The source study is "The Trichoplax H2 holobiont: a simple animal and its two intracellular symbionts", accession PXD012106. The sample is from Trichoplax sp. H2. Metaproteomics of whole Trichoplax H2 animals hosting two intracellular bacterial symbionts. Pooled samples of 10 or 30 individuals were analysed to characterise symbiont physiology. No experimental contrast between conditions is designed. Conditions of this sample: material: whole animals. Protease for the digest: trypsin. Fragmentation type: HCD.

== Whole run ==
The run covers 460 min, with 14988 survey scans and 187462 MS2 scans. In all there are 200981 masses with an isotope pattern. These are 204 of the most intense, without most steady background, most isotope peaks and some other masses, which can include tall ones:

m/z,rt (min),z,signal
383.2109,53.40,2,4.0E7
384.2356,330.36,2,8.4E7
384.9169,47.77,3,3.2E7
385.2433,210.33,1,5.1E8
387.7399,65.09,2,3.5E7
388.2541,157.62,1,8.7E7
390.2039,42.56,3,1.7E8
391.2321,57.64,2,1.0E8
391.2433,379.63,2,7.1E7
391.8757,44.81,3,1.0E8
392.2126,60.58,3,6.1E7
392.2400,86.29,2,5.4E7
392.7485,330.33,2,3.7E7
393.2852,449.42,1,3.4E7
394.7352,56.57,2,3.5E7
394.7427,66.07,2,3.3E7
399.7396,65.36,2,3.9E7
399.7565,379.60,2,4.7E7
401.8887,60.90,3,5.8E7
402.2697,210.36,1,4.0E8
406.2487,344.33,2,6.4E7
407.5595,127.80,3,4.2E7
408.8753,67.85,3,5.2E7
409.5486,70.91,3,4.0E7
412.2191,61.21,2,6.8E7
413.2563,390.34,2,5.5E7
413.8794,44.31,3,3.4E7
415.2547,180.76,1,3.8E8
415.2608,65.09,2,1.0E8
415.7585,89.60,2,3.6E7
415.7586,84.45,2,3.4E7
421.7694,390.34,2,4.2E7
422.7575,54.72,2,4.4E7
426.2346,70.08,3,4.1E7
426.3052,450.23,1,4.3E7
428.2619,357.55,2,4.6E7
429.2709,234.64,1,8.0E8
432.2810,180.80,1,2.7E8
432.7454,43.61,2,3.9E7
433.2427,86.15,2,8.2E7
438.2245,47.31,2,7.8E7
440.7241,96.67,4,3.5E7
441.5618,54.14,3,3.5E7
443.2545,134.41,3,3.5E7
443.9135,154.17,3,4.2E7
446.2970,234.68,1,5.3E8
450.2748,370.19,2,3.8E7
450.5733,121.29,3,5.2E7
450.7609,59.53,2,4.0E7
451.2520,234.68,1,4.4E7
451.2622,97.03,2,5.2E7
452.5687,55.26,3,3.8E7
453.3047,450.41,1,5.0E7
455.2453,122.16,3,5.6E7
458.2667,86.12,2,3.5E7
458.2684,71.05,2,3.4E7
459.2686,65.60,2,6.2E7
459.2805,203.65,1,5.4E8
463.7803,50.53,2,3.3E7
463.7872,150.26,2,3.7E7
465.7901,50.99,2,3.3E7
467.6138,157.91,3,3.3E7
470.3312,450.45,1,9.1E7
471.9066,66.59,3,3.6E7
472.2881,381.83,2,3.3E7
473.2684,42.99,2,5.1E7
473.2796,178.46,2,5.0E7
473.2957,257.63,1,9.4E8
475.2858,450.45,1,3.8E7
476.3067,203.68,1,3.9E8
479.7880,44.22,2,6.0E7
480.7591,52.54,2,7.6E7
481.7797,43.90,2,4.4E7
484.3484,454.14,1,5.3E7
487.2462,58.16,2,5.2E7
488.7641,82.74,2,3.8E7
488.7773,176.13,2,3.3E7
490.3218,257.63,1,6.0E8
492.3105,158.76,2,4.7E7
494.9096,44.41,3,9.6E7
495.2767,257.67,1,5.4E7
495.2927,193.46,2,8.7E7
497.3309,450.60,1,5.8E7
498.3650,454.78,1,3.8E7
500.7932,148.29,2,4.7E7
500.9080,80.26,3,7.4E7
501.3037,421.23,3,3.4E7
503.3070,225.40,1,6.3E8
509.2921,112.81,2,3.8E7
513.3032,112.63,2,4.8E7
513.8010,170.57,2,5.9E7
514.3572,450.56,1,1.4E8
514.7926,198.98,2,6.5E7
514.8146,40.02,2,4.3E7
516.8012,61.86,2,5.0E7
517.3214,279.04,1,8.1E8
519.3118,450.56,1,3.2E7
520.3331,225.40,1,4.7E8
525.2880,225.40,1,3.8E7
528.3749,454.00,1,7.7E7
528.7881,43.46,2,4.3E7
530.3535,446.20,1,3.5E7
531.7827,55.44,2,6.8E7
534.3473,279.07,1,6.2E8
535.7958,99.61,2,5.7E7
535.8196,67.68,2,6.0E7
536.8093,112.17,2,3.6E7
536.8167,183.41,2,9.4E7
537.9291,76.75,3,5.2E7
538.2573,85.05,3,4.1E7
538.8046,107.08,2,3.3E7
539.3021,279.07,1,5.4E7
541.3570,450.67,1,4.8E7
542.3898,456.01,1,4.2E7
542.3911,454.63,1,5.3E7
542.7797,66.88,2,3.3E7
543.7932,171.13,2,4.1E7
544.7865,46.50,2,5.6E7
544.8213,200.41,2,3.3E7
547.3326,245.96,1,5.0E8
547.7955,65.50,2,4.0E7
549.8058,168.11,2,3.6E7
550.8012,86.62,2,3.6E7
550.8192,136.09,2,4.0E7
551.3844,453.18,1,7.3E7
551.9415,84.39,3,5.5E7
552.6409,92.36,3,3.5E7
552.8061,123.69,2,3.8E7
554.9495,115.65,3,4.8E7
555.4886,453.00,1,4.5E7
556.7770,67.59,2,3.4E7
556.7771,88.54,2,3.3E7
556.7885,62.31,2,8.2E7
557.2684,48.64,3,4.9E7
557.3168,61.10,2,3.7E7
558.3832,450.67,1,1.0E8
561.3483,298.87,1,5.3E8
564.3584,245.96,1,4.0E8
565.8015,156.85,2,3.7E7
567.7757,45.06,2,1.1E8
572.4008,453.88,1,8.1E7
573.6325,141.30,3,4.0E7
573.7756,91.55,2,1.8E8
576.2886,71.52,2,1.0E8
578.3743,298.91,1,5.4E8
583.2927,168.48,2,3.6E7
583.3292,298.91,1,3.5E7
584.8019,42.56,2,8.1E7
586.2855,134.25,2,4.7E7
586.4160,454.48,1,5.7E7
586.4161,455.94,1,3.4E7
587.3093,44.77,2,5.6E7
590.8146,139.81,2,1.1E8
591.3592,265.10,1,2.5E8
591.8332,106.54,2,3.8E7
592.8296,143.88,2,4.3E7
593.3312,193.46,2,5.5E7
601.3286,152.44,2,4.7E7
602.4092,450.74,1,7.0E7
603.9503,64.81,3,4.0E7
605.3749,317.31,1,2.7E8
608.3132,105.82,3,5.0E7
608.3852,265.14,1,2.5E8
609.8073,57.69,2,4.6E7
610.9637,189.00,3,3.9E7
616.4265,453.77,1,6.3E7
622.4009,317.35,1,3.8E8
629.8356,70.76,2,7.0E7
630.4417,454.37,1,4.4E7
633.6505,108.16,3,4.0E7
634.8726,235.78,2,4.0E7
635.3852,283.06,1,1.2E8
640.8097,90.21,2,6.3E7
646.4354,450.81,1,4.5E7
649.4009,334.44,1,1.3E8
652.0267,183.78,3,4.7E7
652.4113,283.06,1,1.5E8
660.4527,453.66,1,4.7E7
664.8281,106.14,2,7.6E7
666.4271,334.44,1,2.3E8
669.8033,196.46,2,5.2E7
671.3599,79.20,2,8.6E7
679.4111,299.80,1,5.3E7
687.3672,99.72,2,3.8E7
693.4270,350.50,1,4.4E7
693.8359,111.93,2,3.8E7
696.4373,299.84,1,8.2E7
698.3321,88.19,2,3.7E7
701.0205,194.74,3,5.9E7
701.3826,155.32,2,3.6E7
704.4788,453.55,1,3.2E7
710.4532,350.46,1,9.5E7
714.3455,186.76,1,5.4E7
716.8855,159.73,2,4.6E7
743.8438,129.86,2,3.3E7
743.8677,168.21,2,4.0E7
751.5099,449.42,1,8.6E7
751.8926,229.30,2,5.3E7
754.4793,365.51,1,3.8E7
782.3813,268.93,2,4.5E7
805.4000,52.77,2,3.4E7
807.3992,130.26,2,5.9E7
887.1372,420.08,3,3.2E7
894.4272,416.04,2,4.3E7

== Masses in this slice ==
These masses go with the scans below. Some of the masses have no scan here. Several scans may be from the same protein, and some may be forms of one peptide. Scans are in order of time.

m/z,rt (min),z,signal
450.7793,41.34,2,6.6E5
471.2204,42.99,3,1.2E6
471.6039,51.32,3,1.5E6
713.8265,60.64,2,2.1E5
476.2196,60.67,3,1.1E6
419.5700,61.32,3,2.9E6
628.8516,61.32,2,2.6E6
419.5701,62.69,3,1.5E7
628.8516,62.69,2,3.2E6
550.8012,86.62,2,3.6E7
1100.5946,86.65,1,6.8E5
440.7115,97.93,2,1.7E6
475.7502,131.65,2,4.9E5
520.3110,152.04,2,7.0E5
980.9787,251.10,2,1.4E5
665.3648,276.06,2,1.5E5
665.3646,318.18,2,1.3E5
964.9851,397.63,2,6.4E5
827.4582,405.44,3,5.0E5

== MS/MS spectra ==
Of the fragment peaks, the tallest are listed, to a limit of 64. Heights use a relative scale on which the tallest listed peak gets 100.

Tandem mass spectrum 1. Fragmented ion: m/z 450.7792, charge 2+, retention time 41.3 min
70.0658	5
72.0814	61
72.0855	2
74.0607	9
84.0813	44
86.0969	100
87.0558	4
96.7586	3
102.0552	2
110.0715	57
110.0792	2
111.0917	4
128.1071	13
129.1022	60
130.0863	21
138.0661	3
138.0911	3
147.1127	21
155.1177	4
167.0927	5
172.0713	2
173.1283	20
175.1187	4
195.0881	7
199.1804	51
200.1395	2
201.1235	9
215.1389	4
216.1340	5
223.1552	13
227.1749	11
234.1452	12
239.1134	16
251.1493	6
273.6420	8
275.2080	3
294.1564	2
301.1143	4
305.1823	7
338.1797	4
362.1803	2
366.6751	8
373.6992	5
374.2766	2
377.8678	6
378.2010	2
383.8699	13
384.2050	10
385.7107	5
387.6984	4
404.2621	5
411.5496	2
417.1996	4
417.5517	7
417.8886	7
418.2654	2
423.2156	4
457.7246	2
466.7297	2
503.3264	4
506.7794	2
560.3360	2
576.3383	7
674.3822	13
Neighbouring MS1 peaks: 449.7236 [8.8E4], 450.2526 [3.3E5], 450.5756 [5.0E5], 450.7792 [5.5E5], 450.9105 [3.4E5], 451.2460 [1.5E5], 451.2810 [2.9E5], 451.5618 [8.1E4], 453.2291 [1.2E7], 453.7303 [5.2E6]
Possible identities:
1) LINGEVKK - 0.99
Fragment matches: y1 at 147.1127, y2 at 275.2080, y3 at 374.2766, y5 at 560.3360, y6 at 674.3822, b2 at 227.1749, y1-H2O at 129.1022, y1-NH3 at 130.0863, a2 at 199.1804, NGE internal at 301.1143, immonium V at 72.0814, immonium K-NH3 at 84.0813, immonium L/I at 86.0969, immonium N at 87.0558, immonium E at 102.0552
Further peaks fit a co-eluting peptide: VTHIEGHGTIASK, charge 3, m/z 450.58; its peaks: b2 at 201.1235, y2 at 234.1452, y3 at 305.1823, b3 at 338.1797, y4 at 418.2654, y6 at 576.3383

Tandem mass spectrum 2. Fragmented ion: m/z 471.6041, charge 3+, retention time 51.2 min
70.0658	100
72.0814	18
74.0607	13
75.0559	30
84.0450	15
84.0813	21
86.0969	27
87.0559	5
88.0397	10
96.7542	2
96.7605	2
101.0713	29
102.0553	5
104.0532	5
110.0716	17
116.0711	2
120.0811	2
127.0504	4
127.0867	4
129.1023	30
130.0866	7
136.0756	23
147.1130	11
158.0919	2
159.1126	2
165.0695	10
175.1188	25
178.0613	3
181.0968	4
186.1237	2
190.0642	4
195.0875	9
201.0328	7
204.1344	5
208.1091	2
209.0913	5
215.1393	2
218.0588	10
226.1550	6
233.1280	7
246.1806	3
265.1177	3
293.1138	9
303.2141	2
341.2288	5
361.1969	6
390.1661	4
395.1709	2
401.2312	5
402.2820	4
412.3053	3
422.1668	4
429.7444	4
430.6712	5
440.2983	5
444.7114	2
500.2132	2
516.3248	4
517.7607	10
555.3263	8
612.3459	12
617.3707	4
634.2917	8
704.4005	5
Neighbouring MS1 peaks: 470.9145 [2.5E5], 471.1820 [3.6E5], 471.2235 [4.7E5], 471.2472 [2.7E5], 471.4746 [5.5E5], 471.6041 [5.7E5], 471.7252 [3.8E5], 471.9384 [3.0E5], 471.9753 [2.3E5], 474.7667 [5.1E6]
Possible identities:
1) RALVDGPSTNVKR - 0.99
Fragment matches: y1 at 175.1188, y2 at 303.2141, y3 at 402.2820, y4 at 516.3248, y5 at 617.3707, y6 at 704.4005, y7²⁺ at 401.2312, y8²⁺ at 429.7444, b3 at 341.2288, b4 at 440.2983, b5 at 555.3263, b6 at 612.3459, y1-NH3 at 158.0919, a4 at 412.3053, immonium P at 70.0658, immonium V at 72.0814, immonium T at 74.0607, immonium K-NH3 at 84.0813, immonium L/I at 86.0969, immonium N at 87.0559, immonium D at 88.0397

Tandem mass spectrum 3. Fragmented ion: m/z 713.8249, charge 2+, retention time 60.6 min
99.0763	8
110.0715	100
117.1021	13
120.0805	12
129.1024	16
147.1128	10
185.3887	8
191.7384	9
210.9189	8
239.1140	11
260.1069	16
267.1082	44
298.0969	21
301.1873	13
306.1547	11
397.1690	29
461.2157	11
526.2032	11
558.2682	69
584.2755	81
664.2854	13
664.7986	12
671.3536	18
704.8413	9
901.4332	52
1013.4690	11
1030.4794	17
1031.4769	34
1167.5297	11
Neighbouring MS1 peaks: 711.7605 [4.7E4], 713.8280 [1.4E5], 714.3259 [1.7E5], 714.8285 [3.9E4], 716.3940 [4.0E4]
Possible identities:
1) VC(cam)HETELPC(cam)GPK - 0.99
Fragment matches: y1 at 147.1128, y3 at 301.1873, y4 at 461.2157, y5 at 558.2682, y6 at 671.3536, y8 at 901.4332, y9 at 1030.4794, y10 at 1167.5297, y10²⁺ at 584.2755, y11²⁺ at 664.2854, b2 at 260.1069, b3 at 397.1690, b4 at 526.2032, y1-H2O at 129.1024, y9-NH3 at 1013.4690, HE-CO internal at 239.1140, HE internal at 267.1082, C(cam)H internal at 298.0969, immonium H at 110.0715

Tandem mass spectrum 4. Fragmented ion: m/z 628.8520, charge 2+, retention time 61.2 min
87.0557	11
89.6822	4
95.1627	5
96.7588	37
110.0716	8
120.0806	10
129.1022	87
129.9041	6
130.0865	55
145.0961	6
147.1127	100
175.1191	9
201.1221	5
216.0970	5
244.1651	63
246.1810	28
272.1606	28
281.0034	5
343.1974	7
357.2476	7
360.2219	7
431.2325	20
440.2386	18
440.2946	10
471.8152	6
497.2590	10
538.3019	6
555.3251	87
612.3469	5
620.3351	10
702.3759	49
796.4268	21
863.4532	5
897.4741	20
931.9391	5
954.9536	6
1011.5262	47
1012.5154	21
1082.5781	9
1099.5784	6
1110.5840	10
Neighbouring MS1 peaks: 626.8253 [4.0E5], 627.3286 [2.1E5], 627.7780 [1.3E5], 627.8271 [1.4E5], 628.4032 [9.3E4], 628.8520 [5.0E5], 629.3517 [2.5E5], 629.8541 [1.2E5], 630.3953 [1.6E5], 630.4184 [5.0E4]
Against scan 2, this peptide measures about 156.10 Da lighter. Recurring here: that scan's b4, b5 and b6. Shifted by that mass: that scan's y2 to 147.1127 (y1 here), y3 to 246.1810 (y2 here), y4 to 360.2219 (y3 here).
Possible identities:
1) RALVDGPSTNVK - 0.99
Fragment matches: y1 at 147.1127, y2 at 246.1810, y3 at 360.2219, y7 at 702.3759, b4 at 440.2946, b5 at 555.3251, b6 at 612.3469, b8 at 796.4268, b9 at 897.4741, b10 at 1011.5262, b11 at 1110.5840, y1-H2O at 129.1022, y1-NH3 at 130.0865, y3-NH3 at 343.1974, y10-NH3 at 1012.5154, y11-H2O at 1082.5781, b5-NH3 at 538.3019, b9-H2O²⁺ at 440.2386, b10-H2O²⁺ at 497.2590, prec-NH3²⁺ at 620.3351, TN internal at 216.0970, immonium N at 87.0557

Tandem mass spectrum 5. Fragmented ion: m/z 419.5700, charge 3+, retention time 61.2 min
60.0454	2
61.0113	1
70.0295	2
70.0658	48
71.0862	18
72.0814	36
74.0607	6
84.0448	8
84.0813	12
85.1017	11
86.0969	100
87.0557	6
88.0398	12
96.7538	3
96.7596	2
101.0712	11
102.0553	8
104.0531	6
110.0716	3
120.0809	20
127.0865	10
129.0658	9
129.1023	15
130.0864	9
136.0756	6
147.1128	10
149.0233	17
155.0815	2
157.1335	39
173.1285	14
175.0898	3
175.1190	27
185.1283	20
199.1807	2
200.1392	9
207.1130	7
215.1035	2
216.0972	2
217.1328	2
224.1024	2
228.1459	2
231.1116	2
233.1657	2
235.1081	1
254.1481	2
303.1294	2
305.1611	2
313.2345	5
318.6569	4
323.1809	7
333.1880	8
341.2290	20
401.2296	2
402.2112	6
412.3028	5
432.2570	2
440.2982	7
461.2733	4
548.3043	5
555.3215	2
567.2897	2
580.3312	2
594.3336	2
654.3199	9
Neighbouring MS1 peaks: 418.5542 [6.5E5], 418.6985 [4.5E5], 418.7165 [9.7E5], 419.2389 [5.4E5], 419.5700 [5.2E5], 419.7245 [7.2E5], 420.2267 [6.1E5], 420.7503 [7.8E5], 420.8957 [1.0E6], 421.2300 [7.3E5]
Same neutral mass as scan 4, at another charge and at about the same time. Shared peaks include that scan's b4, b5 and y1.
Possible identities:
1) RALVDGPSTNVK - 0.99
Fragment matches: y1 at 147.1128, y1²⁺ at 74.0607, y4 at 461.2733, y5 at 548.3043, y6²⁺ at 323.1809, b2 at 228.1459, b3 at 341.2290, b4 at 440.2982, b5 at 555.3215, y1-H2O at 129.1023, y1-NH3 at 130.0864, b6-H2O at 594.3336, a3 at 313.2345, a4 at 412.3028, GP-CO internal at 127.0865, GP internal at 155.0815, AL-CO internal at 157.1335, AL internal at 185.1283, VD internal at 215.1035, TN internal at 216.0972, STN internal at 303.1294, immonium S at 60.0454, immonium P at 70.0658, immonium V at 72.0814, immonium K-NH3 at 84.0813, immonium L/I at 86.0969, immonium N at 87.0557, immonium D at 88.0398

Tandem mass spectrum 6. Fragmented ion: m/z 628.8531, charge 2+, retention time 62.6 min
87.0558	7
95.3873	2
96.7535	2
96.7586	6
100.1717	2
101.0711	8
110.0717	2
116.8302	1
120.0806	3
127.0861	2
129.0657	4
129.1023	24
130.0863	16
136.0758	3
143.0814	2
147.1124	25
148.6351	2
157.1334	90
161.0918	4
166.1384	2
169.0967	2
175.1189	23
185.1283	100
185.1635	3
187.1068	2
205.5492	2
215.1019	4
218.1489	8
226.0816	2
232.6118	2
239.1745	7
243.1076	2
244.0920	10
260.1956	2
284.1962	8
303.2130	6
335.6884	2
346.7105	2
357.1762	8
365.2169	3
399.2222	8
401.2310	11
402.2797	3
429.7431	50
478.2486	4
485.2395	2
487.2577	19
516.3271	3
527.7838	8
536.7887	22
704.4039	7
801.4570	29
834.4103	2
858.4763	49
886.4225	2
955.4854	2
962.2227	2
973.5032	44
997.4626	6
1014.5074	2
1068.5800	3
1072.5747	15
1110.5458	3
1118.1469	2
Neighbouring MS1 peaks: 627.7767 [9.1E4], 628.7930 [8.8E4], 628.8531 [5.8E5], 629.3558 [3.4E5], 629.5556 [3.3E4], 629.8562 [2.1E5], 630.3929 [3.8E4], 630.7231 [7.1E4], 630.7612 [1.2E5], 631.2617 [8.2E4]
Against scan 2, this peptide measures about 156.10 Da lighter. Recurring here: scan 2's y1, y2, y3, y4, y6, y7²⁺ and y8²⁺. Moved by the same mass: that scan's b3 to 185.1283 (b2 here), b4 to 284.1962 (b3 here), b5 to 399.2222 (b4 here).
Possible identities:
1) ALVDGPSTNVKR - 0.99
Fragment matches: y1 at 175.1189, y2 at 303.2130, y3 at 402.2797, y4 at 516.3271, y6 at 704.4039, y7 at 801.4570, y7²⁺ at 401.2310, y8 at 858.4763, y8²⁺ at 429.7431, y9 at 973.5032, y9²⁺ at 487.2577, y10 at 1072.5747, y10²⁺ at 536.7887, b2 at 185.1283, b3 at 284.1962, b4 at 399.2222, y9-H2O at 955.4854, y9-H2O²⁺ at 478.2486, y10-H2O²⁺ at 527.7838, a2 at 157.1334, VD-CO internal at 187.1068, VD internal at 215.1019, immonium N at 87.0558

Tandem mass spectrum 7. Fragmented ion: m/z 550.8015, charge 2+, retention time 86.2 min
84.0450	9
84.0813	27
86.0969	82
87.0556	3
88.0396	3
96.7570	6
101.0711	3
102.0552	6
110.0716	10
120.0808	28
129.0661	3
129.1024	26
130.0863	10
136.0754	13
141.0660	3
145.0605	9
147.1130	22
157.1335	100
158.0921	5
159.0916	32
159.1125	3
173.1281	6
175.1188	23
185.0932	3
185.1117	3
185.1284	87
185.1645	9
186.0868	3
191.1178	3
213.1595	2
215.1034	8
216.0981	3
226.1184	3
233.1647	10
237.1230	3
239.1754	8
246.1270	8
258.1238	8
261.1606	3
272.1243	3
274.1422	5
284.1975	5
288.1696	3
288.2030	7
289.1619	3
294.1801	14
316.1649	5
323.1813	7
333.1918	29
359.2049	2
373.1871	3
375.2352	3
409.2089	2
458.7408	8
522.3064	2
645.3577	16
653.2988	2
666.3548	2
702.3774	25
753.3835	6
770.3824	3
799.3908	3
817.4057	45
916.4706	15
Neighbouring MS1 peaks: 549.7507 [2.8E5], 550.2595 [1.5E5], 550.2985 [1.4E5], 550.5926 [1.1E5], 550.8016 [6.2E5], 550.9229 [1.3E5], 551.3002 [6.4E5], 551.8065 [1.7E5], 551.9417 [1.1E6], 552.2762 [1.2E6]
Compared with scan 5, this peptide measures about 156.10 Da lighter. The peaks in common include scan 5's y1 and y6²⁺. Shifted by that mass: scan 5's b3 to 185.1284 (b2 here), b4 to 284.1975 (b3 here).
Possible identities:
1) ALVDGPSTNVK - 0.99
Fragment matches: y1 at 147.1130, y6 at 645.3577, y6²⁺ at 323.1813, y7 at 702.3774, y8 at 817.4057, y8²⁺ at 409.2089, y9 at 916.4706, y9²⁺ at 458.7408, b2 at 185.1284, b3 at 284.1975, y1-H2O at 129.1024, y1-NH3 at 130.0863, y8-H2O at 799.3908, a2 at 157.1335, PS internal at 185.0932, LV-CO internal at 185.1645, LV internal at 213.1595, VD internal at 215.1034, TN internal at 216.0981, VDG internal at 272.1243, immonium K-NH3 at 84.0813, immonium L/I at 86.0969, immonium N at 87.0556, immonium D at 88.0396

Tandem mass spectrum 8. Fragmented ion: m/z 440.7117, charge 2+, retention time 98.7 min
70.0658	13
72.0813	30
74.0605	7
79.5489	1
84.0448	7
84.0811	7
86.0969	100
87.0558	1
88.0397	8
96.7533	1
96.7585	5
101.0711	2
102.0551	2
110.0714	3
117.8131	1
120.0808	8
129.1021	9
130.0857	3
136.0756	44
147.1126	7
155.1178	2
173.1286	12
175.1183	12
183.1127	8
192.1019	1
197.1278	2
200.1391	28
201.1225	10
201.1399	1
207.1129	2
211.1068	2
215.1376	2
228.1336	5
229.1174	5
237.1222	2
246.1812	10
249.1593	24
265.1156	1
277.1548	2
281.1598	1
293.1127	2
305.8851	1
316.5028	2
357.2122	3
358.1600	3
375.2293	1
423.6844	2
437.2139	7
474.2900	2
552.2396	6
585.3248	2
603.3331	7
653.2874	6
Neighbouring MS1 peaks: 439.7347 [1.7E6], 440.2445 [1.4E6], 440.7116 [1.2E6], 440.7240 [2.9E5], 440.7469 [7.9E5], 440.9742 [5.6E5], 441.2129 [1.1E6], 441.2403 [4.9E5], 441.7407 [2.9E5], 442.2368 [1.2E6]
Possible identities:
1) NLTDFDR - 0.35
Fragment matches: y1 at 175.1183, y3 at 437.2139, y4 at 552.2396, y5 at 653.2874, b2 at 228.1336, b2-NH3 at 211.1068, a1 at 87.0558, a2 at 200.1391, LT-H2O internal at 197.1278, LT internal at 215.1376, immonium T at 74.0605, immonium L/I at 86.0969, immonium D at 88.0397, immonium F at 120.0808

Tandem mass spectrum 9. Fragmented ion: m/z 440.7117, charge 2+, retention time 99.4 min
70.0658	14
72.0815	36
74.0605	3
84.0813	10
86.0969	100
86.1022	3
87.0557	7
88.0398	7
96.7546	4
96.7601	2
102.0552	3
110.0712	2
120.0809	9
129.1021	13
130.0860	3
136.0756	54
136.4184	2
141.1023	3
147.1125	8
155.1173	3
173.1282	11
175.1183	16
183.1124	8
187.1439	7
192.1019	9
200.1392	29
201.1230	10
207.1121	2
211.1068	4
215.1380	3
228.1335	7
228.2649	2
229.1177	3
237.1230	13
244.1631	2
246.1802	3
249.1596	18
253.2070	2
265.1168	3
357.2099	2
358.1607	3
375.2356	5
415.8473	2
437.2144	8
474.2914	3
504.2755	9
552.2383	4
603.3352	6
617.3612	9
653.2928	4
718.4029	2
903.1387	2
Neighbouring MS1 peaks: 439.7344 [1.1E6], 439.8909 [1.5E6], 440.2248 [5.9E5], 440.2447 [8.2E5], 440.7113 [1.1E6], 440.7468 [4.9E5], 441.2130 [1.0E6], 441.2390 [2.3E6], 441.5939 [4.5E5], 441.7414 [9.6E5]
Possible identities:
1) NLTDFDR - 0.30
Fragment matches: y1 at 175.1183, y3 at 437.2144, y4 at 552.2383, y5 at 653.2928, b2 at 228.1335, b2-NH3 at 211.1068, a1 at 87.0557, a2 at 200.1392, immonium T at 74.0605, immonium L/I at 86.0969, immonium D at 88.0398, immonium F at 120.0809

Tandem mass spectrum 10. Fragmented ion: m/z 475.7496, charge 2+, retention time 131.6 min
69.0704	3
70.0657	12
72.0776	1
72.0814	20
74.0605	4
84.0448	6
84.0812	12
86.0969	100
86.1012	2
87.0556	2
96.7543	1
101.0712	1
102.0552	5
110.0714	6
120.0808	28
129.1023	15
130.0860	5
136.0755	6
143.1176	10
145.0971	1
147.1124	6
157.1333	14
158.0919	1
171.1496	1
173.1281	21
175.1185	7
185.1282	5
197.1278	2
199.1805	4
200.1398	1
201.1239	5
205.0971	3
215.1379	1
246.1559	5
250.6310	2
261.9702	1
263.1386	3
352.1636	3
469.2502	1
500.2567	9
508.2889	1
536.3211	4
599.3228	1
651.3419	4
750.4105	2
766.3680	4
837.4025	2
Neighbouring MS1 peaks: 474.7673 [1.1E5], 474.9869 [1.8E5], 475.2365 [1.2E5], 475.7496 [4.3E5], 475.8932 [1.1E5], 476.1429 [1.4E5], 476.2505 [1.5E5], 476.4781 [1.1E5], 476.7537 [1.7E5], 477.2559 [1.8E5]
Possible identities:
1) IADDFITR - 0.99
Fragment matches: y1 at 175.1185, y4 at 536.3211, y5 at 651.3419, y6 at 766.3680, y7 at 837.4025, b2 at 185.1282, y1-NH3 at 158.0919, a2 at 157.1333, IT-H2O internal at 197.1278, IT internal at 215.1379, immonium T at 74.0605, immonium L/I at 86.0969, immonium F at 120.0808

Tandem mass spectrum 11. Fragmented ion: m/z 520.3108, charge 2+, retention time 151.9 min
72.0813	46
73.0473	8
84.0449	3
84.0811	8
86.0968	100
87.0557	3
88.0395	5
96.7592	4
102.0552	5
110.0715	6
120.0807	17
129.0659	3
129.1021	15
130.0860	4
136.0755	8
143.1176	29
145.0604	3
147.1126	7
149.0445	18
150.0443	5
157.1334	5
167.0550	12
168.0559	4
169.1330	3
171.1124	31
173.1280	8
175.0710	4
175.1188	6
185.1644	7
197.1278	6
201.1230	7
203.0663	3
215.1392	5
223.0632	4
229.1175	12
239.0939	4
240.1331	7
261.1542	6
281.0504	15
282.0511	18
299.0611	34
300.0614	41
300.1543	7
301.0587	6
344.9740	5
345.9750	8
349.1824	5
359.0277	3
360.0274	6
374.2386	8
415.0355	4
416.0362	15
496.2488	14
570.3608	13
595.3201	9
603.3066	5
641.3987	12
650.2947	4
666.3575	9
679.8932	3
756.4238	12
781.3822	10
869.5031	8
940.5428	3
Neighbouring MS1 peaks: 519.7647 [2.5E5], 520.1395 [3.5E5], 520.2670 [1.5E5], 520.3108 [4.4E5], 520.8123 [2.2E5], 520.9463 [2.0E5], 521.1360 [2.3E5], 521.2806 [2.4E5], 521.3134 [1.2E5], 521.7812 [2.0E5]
Possible identities:
1) VALDAPVLNK - 0.99
Fragment matches: y1 at 147.1126, y2 at 261.1542, y3 at 374.2386, y5 at 570.3608, y6 at 641.3987, y7 at 756.4238, y8 at 869.5031, y9 at 940.5428, b2 at 171.1124, y1-H2O at 129.1021, y1-NH3 at 130.0860, a2 at 143.1176, ALD internal at 300.1543, immonium V at 72.0813, immonium K-NH3 at 84.0811, immonium L/I at 86.0968, immonium N at 87.0557, immonium D at 88.0395

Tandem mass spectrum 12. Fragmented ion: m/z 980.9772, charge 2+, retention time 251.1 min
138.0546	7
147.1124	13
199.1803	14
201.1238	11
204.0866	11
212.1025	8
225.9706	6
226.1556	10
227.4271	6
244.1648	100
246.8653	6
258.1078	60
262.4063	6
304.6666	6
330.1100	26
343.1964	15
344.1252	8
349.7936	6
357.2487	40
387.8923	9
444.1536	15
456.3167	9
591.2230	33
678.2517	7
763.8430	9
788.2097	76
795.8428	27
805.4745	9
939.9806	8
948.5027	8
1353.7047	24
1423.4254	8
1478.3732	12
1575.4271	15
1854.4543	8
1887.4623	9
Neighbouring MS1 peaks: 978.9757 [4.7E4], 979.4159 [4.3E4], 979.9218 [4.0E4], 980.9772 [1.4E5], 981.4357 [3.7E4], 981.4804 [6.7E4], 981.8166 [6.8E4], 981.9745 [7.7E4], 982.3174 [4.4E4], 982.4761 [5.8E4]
Possible identities:
1) QAM(ox)NFSNM(ox)SLTTFVLPK - 0.90
Fragment matches: y1 at 147.1124, y2 at 244.1648, y3 at 357.2487, y4 at 456.3167, y7 at 805.4745, y12 at 1353.7047, y2-H2O at 226.1556, b3-NH3 at 330.1100, b4-NH3 at 444.1536, b5-NH3 at 591.2230, b6-NH3 at 678.2517, SL internal at 201.1238

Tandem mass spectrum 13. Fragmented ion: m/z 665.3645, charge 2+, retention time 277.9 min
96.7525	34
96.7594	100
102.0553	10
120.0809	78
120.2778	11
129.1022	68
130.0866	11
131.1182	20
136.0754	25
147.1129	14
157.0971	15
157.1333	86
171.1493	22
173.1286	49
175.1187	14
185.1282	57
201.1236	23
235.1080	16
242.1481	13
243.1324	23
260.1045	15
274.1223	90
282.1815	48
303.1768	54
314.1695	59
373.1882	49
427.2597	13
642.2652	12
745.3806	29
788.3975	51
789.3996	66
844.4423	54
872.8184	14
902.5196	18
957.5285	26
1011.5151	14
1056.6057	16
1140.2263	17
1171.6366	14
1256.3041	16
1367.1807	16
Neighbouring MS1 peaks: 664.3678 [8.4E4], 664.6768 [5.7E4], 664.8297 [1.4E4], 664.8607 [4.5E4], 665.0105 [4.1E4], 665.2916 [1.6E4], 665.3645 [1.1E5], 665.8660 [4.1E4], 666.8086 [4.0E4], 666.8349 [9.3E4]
Possible identities:
1) LC(cam)VIVDVIDQR - 0.99
Fragment matches: y1 at 175.1187, y2 at 303.1768, y6 at 745.3806, y7 at 844.4423, y8 at 957.5285, y9 at 1056.6057, b2 at 274.1223, b3 at 373.1882, VDV internal at 314.1695

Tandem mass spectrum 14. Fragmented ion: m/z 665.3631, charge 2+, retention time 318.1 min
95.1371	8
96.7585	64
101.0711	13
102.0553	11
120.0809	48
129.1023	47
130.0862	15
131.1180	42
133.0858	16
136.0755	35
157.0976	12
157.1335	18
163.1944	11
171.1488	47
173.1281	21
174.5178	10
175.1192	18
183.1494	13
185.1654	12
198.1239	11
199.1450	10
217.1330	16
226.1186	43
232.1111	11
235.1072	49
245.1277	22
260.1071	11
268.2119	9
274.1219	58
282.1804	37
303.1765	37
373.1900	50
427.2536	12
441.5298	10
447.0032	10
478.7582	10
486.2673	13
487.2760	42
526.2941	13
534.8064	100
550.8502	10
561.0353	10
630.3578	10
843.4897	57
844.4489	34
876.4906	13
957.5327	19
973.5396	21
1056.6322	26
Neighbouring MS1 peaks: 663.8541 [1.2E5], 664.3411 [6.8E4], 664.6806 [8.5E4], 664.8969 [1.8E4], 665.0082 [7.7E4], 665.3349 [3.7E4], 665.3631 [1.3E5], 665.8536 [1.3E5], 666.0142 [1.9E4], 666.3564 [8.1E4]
Same precursor as scan 13, but 40 min later. The peaks in common include that scan's b2, b3, y1, y2, y7 and y8.
Possible identities:
1) LC(cam)VIVDVIDQR - 0.99
Fragment matches: y1 at 175.1192, y2 at 303.1765, y5 at 630.3578, y7 at 844.4489, y8 at 957.5327, b2 at 274.1219, b3 at 373.1900, b4 at 486.2673, immonium Q at 101.0711

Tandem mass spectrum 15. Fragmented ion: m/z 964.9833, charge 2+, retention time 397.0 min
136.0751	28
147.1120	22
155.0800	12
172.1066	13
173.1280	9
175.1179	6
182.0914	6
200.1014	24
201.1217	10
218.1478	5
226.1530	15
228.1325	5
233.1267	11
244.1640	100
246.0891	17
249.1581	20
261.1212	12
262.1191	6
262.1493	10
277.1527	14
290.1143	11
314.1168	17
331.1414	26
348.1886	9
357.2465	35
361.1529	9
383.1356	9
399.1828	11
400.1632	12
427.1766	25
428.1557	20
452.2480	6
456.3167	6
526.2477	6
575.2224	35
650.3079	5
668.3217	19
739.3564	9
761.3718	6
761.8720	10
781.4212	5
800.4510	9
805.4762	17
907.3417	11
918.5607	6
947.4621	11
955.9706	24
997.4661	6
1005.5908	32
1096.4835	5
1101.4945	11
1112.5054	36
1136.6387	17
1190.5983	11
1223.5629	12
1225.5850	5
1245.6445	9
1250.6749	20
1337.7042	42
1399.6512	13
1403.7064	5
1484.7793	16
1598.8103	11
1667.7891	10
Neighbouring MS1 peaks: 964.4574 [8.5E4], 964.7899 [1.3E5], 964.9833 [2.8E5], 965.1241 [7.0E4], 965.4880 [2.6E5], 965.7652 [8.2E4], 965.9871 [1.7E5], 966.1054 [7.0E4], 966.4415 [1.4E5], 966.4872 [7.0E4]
Relative to scan 12, this peptide measures about 31.99 Da lighter. Recurring here: scan 12's y1, y2, y3, y4 and y7.
Possible identities:
1) QAMNFSNMSLTTFVLPK - 0.99
Fragment matches: y1 at 147.1120, y2 at 244.1640, y3 at 357.2465, y4 at 456.3167, y7 at 805.4762, y8 at 918.5607, y9 at 1005.5908, y10 at 1136.6387, y11 at 1250.6749, y12 at 1337.7042, y13 at 1484.7793, y14 at 1598.8103, b2 at 200.1014, b3 at 331.1414, y2-H2O at 226.1530, b2-H2O at 182.0914, b3-NH3 at 314.1168, b4-H2O at 427.1766, b4-NH3 at 428.1557, b5-NH3 at 575.2224, b8-NH3 at 907.3417, b15-H2O at 1667.7891, a2 at 172.1066, prec-H2O²⁺ at 955.9706, SL-CO internal at 173.1280, SL internal at 201.1217, MN internal at 246.0891, NF internal at 262.1191, TFV internal at 348.1886

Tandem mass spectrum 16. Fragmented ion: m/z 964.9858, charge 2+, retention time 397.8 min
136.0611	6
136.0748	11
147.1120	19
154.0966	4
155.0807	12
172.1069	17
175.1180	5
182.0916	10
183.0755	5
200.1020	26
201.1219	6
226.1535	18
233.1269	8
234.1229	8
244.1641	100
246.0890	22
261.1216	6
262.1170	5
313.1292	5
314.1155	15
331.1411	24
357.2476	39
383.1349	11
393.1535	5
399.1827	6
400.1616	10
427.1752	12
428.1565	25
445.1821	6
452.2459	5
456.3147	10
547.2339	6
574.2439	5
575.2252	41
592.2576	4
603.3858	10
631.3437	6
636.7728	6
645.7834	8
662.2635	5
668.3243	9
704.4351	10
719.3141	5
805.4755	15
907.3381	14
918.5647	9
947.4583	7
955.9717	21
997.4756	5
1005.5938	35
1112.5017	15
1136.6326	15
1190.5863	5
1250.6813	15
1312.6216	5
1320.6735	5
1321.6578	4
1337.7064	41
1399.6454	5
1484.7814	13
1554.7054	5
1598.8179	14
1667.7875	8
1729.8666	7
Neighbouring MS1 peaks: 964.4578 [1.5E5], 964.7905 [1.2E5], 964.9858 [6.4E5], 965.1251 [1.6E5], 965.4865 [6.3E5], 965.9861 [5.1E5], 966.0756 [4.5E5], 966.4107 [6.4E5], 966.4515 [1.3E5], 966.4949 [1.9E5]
Same precursor as scan 15. The peaks in common include that scan's y7, y8, y9, y10, y11, y12, y13 and y14.
Possible identities:
1) QAMNFSNMSLTTFVLPK - 0.99
Fragment matches: y1 at 147.1120, y2 at 244.1641, y3 at 357.2476, y4 at 456.3147, y5 at 603.3858, y6 at 704.4351, y7 at 805.4755, y8 at 918.5647, y9 at 1005.5938, y10 at 1136.6326, y11 at 1250.6813, y12 at 1337.7064, y13 at 1484.7814, y14 at 1598.8179, y15 at 1729.8666, b2 at 200.1020, b3 at 331.1411, b4 at 445.1821, b5 at 592.2576, y2-H2O at 226.1535, y12-NH3 at 1320.6735, b2-H2O at 182.0916, b2-NH3 at 183.0755, b3-H2O at 313.1292, b3-NH3 at 314.1155, b4-H2O at 427.1752, b4-NH3 at 428.1565, b5-H2O at 574.2439, b5-NH3 at 575.2252, b6-NH3 at 662.2635, b8-NH3 at 907.3381, b14-H2O at 1554.7054, b15-H2O at 1667.7875, a2 at 172.1069, prec-H2O²⁺ at 955.9717, SL internal at 201.1219, NF-CO internal at 234.1229, MN internal at 246.0890, NF internal at 262.1170

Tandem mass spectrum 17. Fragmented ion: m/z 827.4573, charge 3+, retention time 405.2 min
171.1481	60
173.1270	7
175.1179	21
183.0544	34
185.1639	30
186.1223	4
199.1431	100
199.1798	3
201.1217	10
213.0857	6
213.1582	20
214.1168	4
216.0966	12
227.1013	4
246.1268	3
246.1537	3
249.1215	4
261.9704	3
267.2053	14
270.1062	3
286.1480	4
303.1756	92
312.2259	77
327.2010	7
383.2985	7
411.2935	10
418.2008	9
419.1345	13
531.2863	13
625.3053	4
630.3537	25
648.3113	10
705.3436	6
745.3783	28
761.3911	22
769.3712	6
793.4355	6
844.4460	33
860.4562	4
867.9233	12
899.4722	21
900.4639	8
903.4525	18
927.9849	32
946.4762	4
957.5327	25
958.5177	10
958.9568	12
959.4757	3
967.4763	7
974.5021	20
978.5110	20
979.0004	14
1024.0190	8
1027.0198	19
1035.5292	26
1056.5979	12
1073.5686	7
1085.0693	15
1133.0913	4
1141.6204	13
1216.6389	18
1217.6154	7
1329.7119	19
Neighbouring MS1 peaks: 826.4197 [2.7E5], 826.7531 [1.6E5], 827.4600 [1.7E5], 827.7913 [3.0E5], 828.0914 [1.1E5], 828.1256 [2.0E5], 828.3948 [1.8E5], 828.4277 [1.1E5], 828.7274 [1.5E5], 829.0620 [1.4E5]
Compared with scan 13, the neutral mass is about 1150.64 Da heavier. Recurring here: scan 13's y1, y2, y6, y7, y8 and y9.
Possible identities:
1) VVLVNTGPDAGKLC(cam)VIVDVIDQR - 0.99
Fragment matches: y1 at 175.1179, y2 at 303.1756, y3 at 418.2008, y4 at 531.2863, y5 at 630.3537, y6 at 745.3783, y7 at 844.4460, y8 at 957.5327, y9 at 1056.5979, y10 at 1216.6389, y11 at 1329.7119, y14²⁺ at 793.4355, y16²⁺ at 899.4722, y17²⁺ at 927.9849, y18²⁺ at 978.5110, y19²⁺ at 1035.5292, y20²⁺ at 1085.0693, b2 at 199.1431, b3 at 312.2259, b4 at 411.2935, y2-NH3 at 286.1480, y19-NH3²⁺ at 1027.0198, y21-NH3²⁺ at 1133.0913, a2 at 171.1481, a4 at 383.2985, VL-CO internal at 185.1639, GK internal at 186.1223, PD internal at 213.0857, VL internal at 213.1582, VN internal at 214.1168, NT internal at 216.0966, GPD internal at 270.1062, LVN internal at 327.2010

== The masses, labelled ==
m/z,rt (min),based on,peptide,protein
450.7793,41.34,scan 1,LINGEVKK,Large ribosomal subunit protein eL14 (B3RVP0)
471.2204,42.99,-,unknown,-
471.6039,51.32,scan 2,RALVDGPSTNVKR,Large ribosomal subunit protein eL14 (B3RVP0)
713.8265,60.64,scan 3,VC(cam)HETELPC(cam)GPK,2-phosphoxylose phosphatase 1 (B3RVC5)
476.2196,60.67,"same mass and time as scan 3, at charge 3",VC(cam)HETELPC(cam)GPK,2-phosphoxylose phosphatase 1 (B3RVC5)
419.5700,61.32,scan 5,RALVDGPSTNVK,Large ribosomal subunit protein eL14 (B3RVP0)
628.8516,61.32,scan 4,RALVDGPSTNVK,Large ribosomal subunit protein eL14 (B3RVP0)
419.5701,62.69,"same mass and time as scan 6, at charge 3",ALVDGPSTNVKR,Large ribosomal subunit protein eL14 (B3RVP0)
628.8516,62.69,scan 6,ALVDGPSTNVKR,Large ribosomal subunit protein eL14 (B3RVP0)
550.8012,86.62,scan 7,ALVDGPSTNVK,Large ribosomal subunit protein eL14 (B3RVP0)
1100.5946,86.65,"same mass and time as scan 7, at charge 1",ALVDGPSTNVK,Large ribosomal subunit protein eL14 (B3RVP0)
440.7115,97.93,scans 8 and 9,NLTDFDR (only a guess),"Large ribosomal subunit protein eL14 (B3RVP0), if the peptide is right"
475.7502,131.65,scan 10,IADDFITR,2-phosphoxylose phosphatase 1 (B3RVC5)
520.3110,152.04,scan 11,VALDAPVLNK,2-phosphoxylose phosphatase 1 (B3RVC5)
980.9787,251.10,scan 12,QAM(ox)NFSNM(ox)SLTTFVLPK,Large ribosomal subunit protein eL14 (B3RVP0)
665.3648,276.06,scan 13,LC(cam)VIVDVIDQR,Large ribosomal subunit protein eL14 (B3RVP0)
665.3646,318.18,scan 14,LC(cam)VIVDVIDQR,Large ribosomal subunit protein eL14 (B3RVP0)
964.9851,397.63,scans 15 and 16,QAMNFSNMSLTTFVLPK,Large ribosomal subunit protein eL14 (B3RVP0)
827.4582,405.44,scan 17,VVLVNTGPDAGKLC(cam)VIVDVIDQR,Large ribosomal subunit protein eL14 (B3RVP0)

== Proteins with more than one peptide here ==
- Scans 1, 2, 4, 5, 6, 7, 12, 13, 14, 15, 16 and 17: 8 peptides of Large ribosomal subunit protein eL14 (TRIADDRAFT_37572, B3RVP0, Trichoplax adhaerens). These scans cover residues 12-64 and 123-130 of its 137 residues. Scans 8 and 9 may belong here too.
- Scans 3, 10 and 11: 3 peptides of 2-phosphoxylose phosphatase 1 (TRIADDRAFT_55604, B3RVC5, Trichoplax adhaerens). These scans cover residues 53-62 and 327-346 of its 505 residues.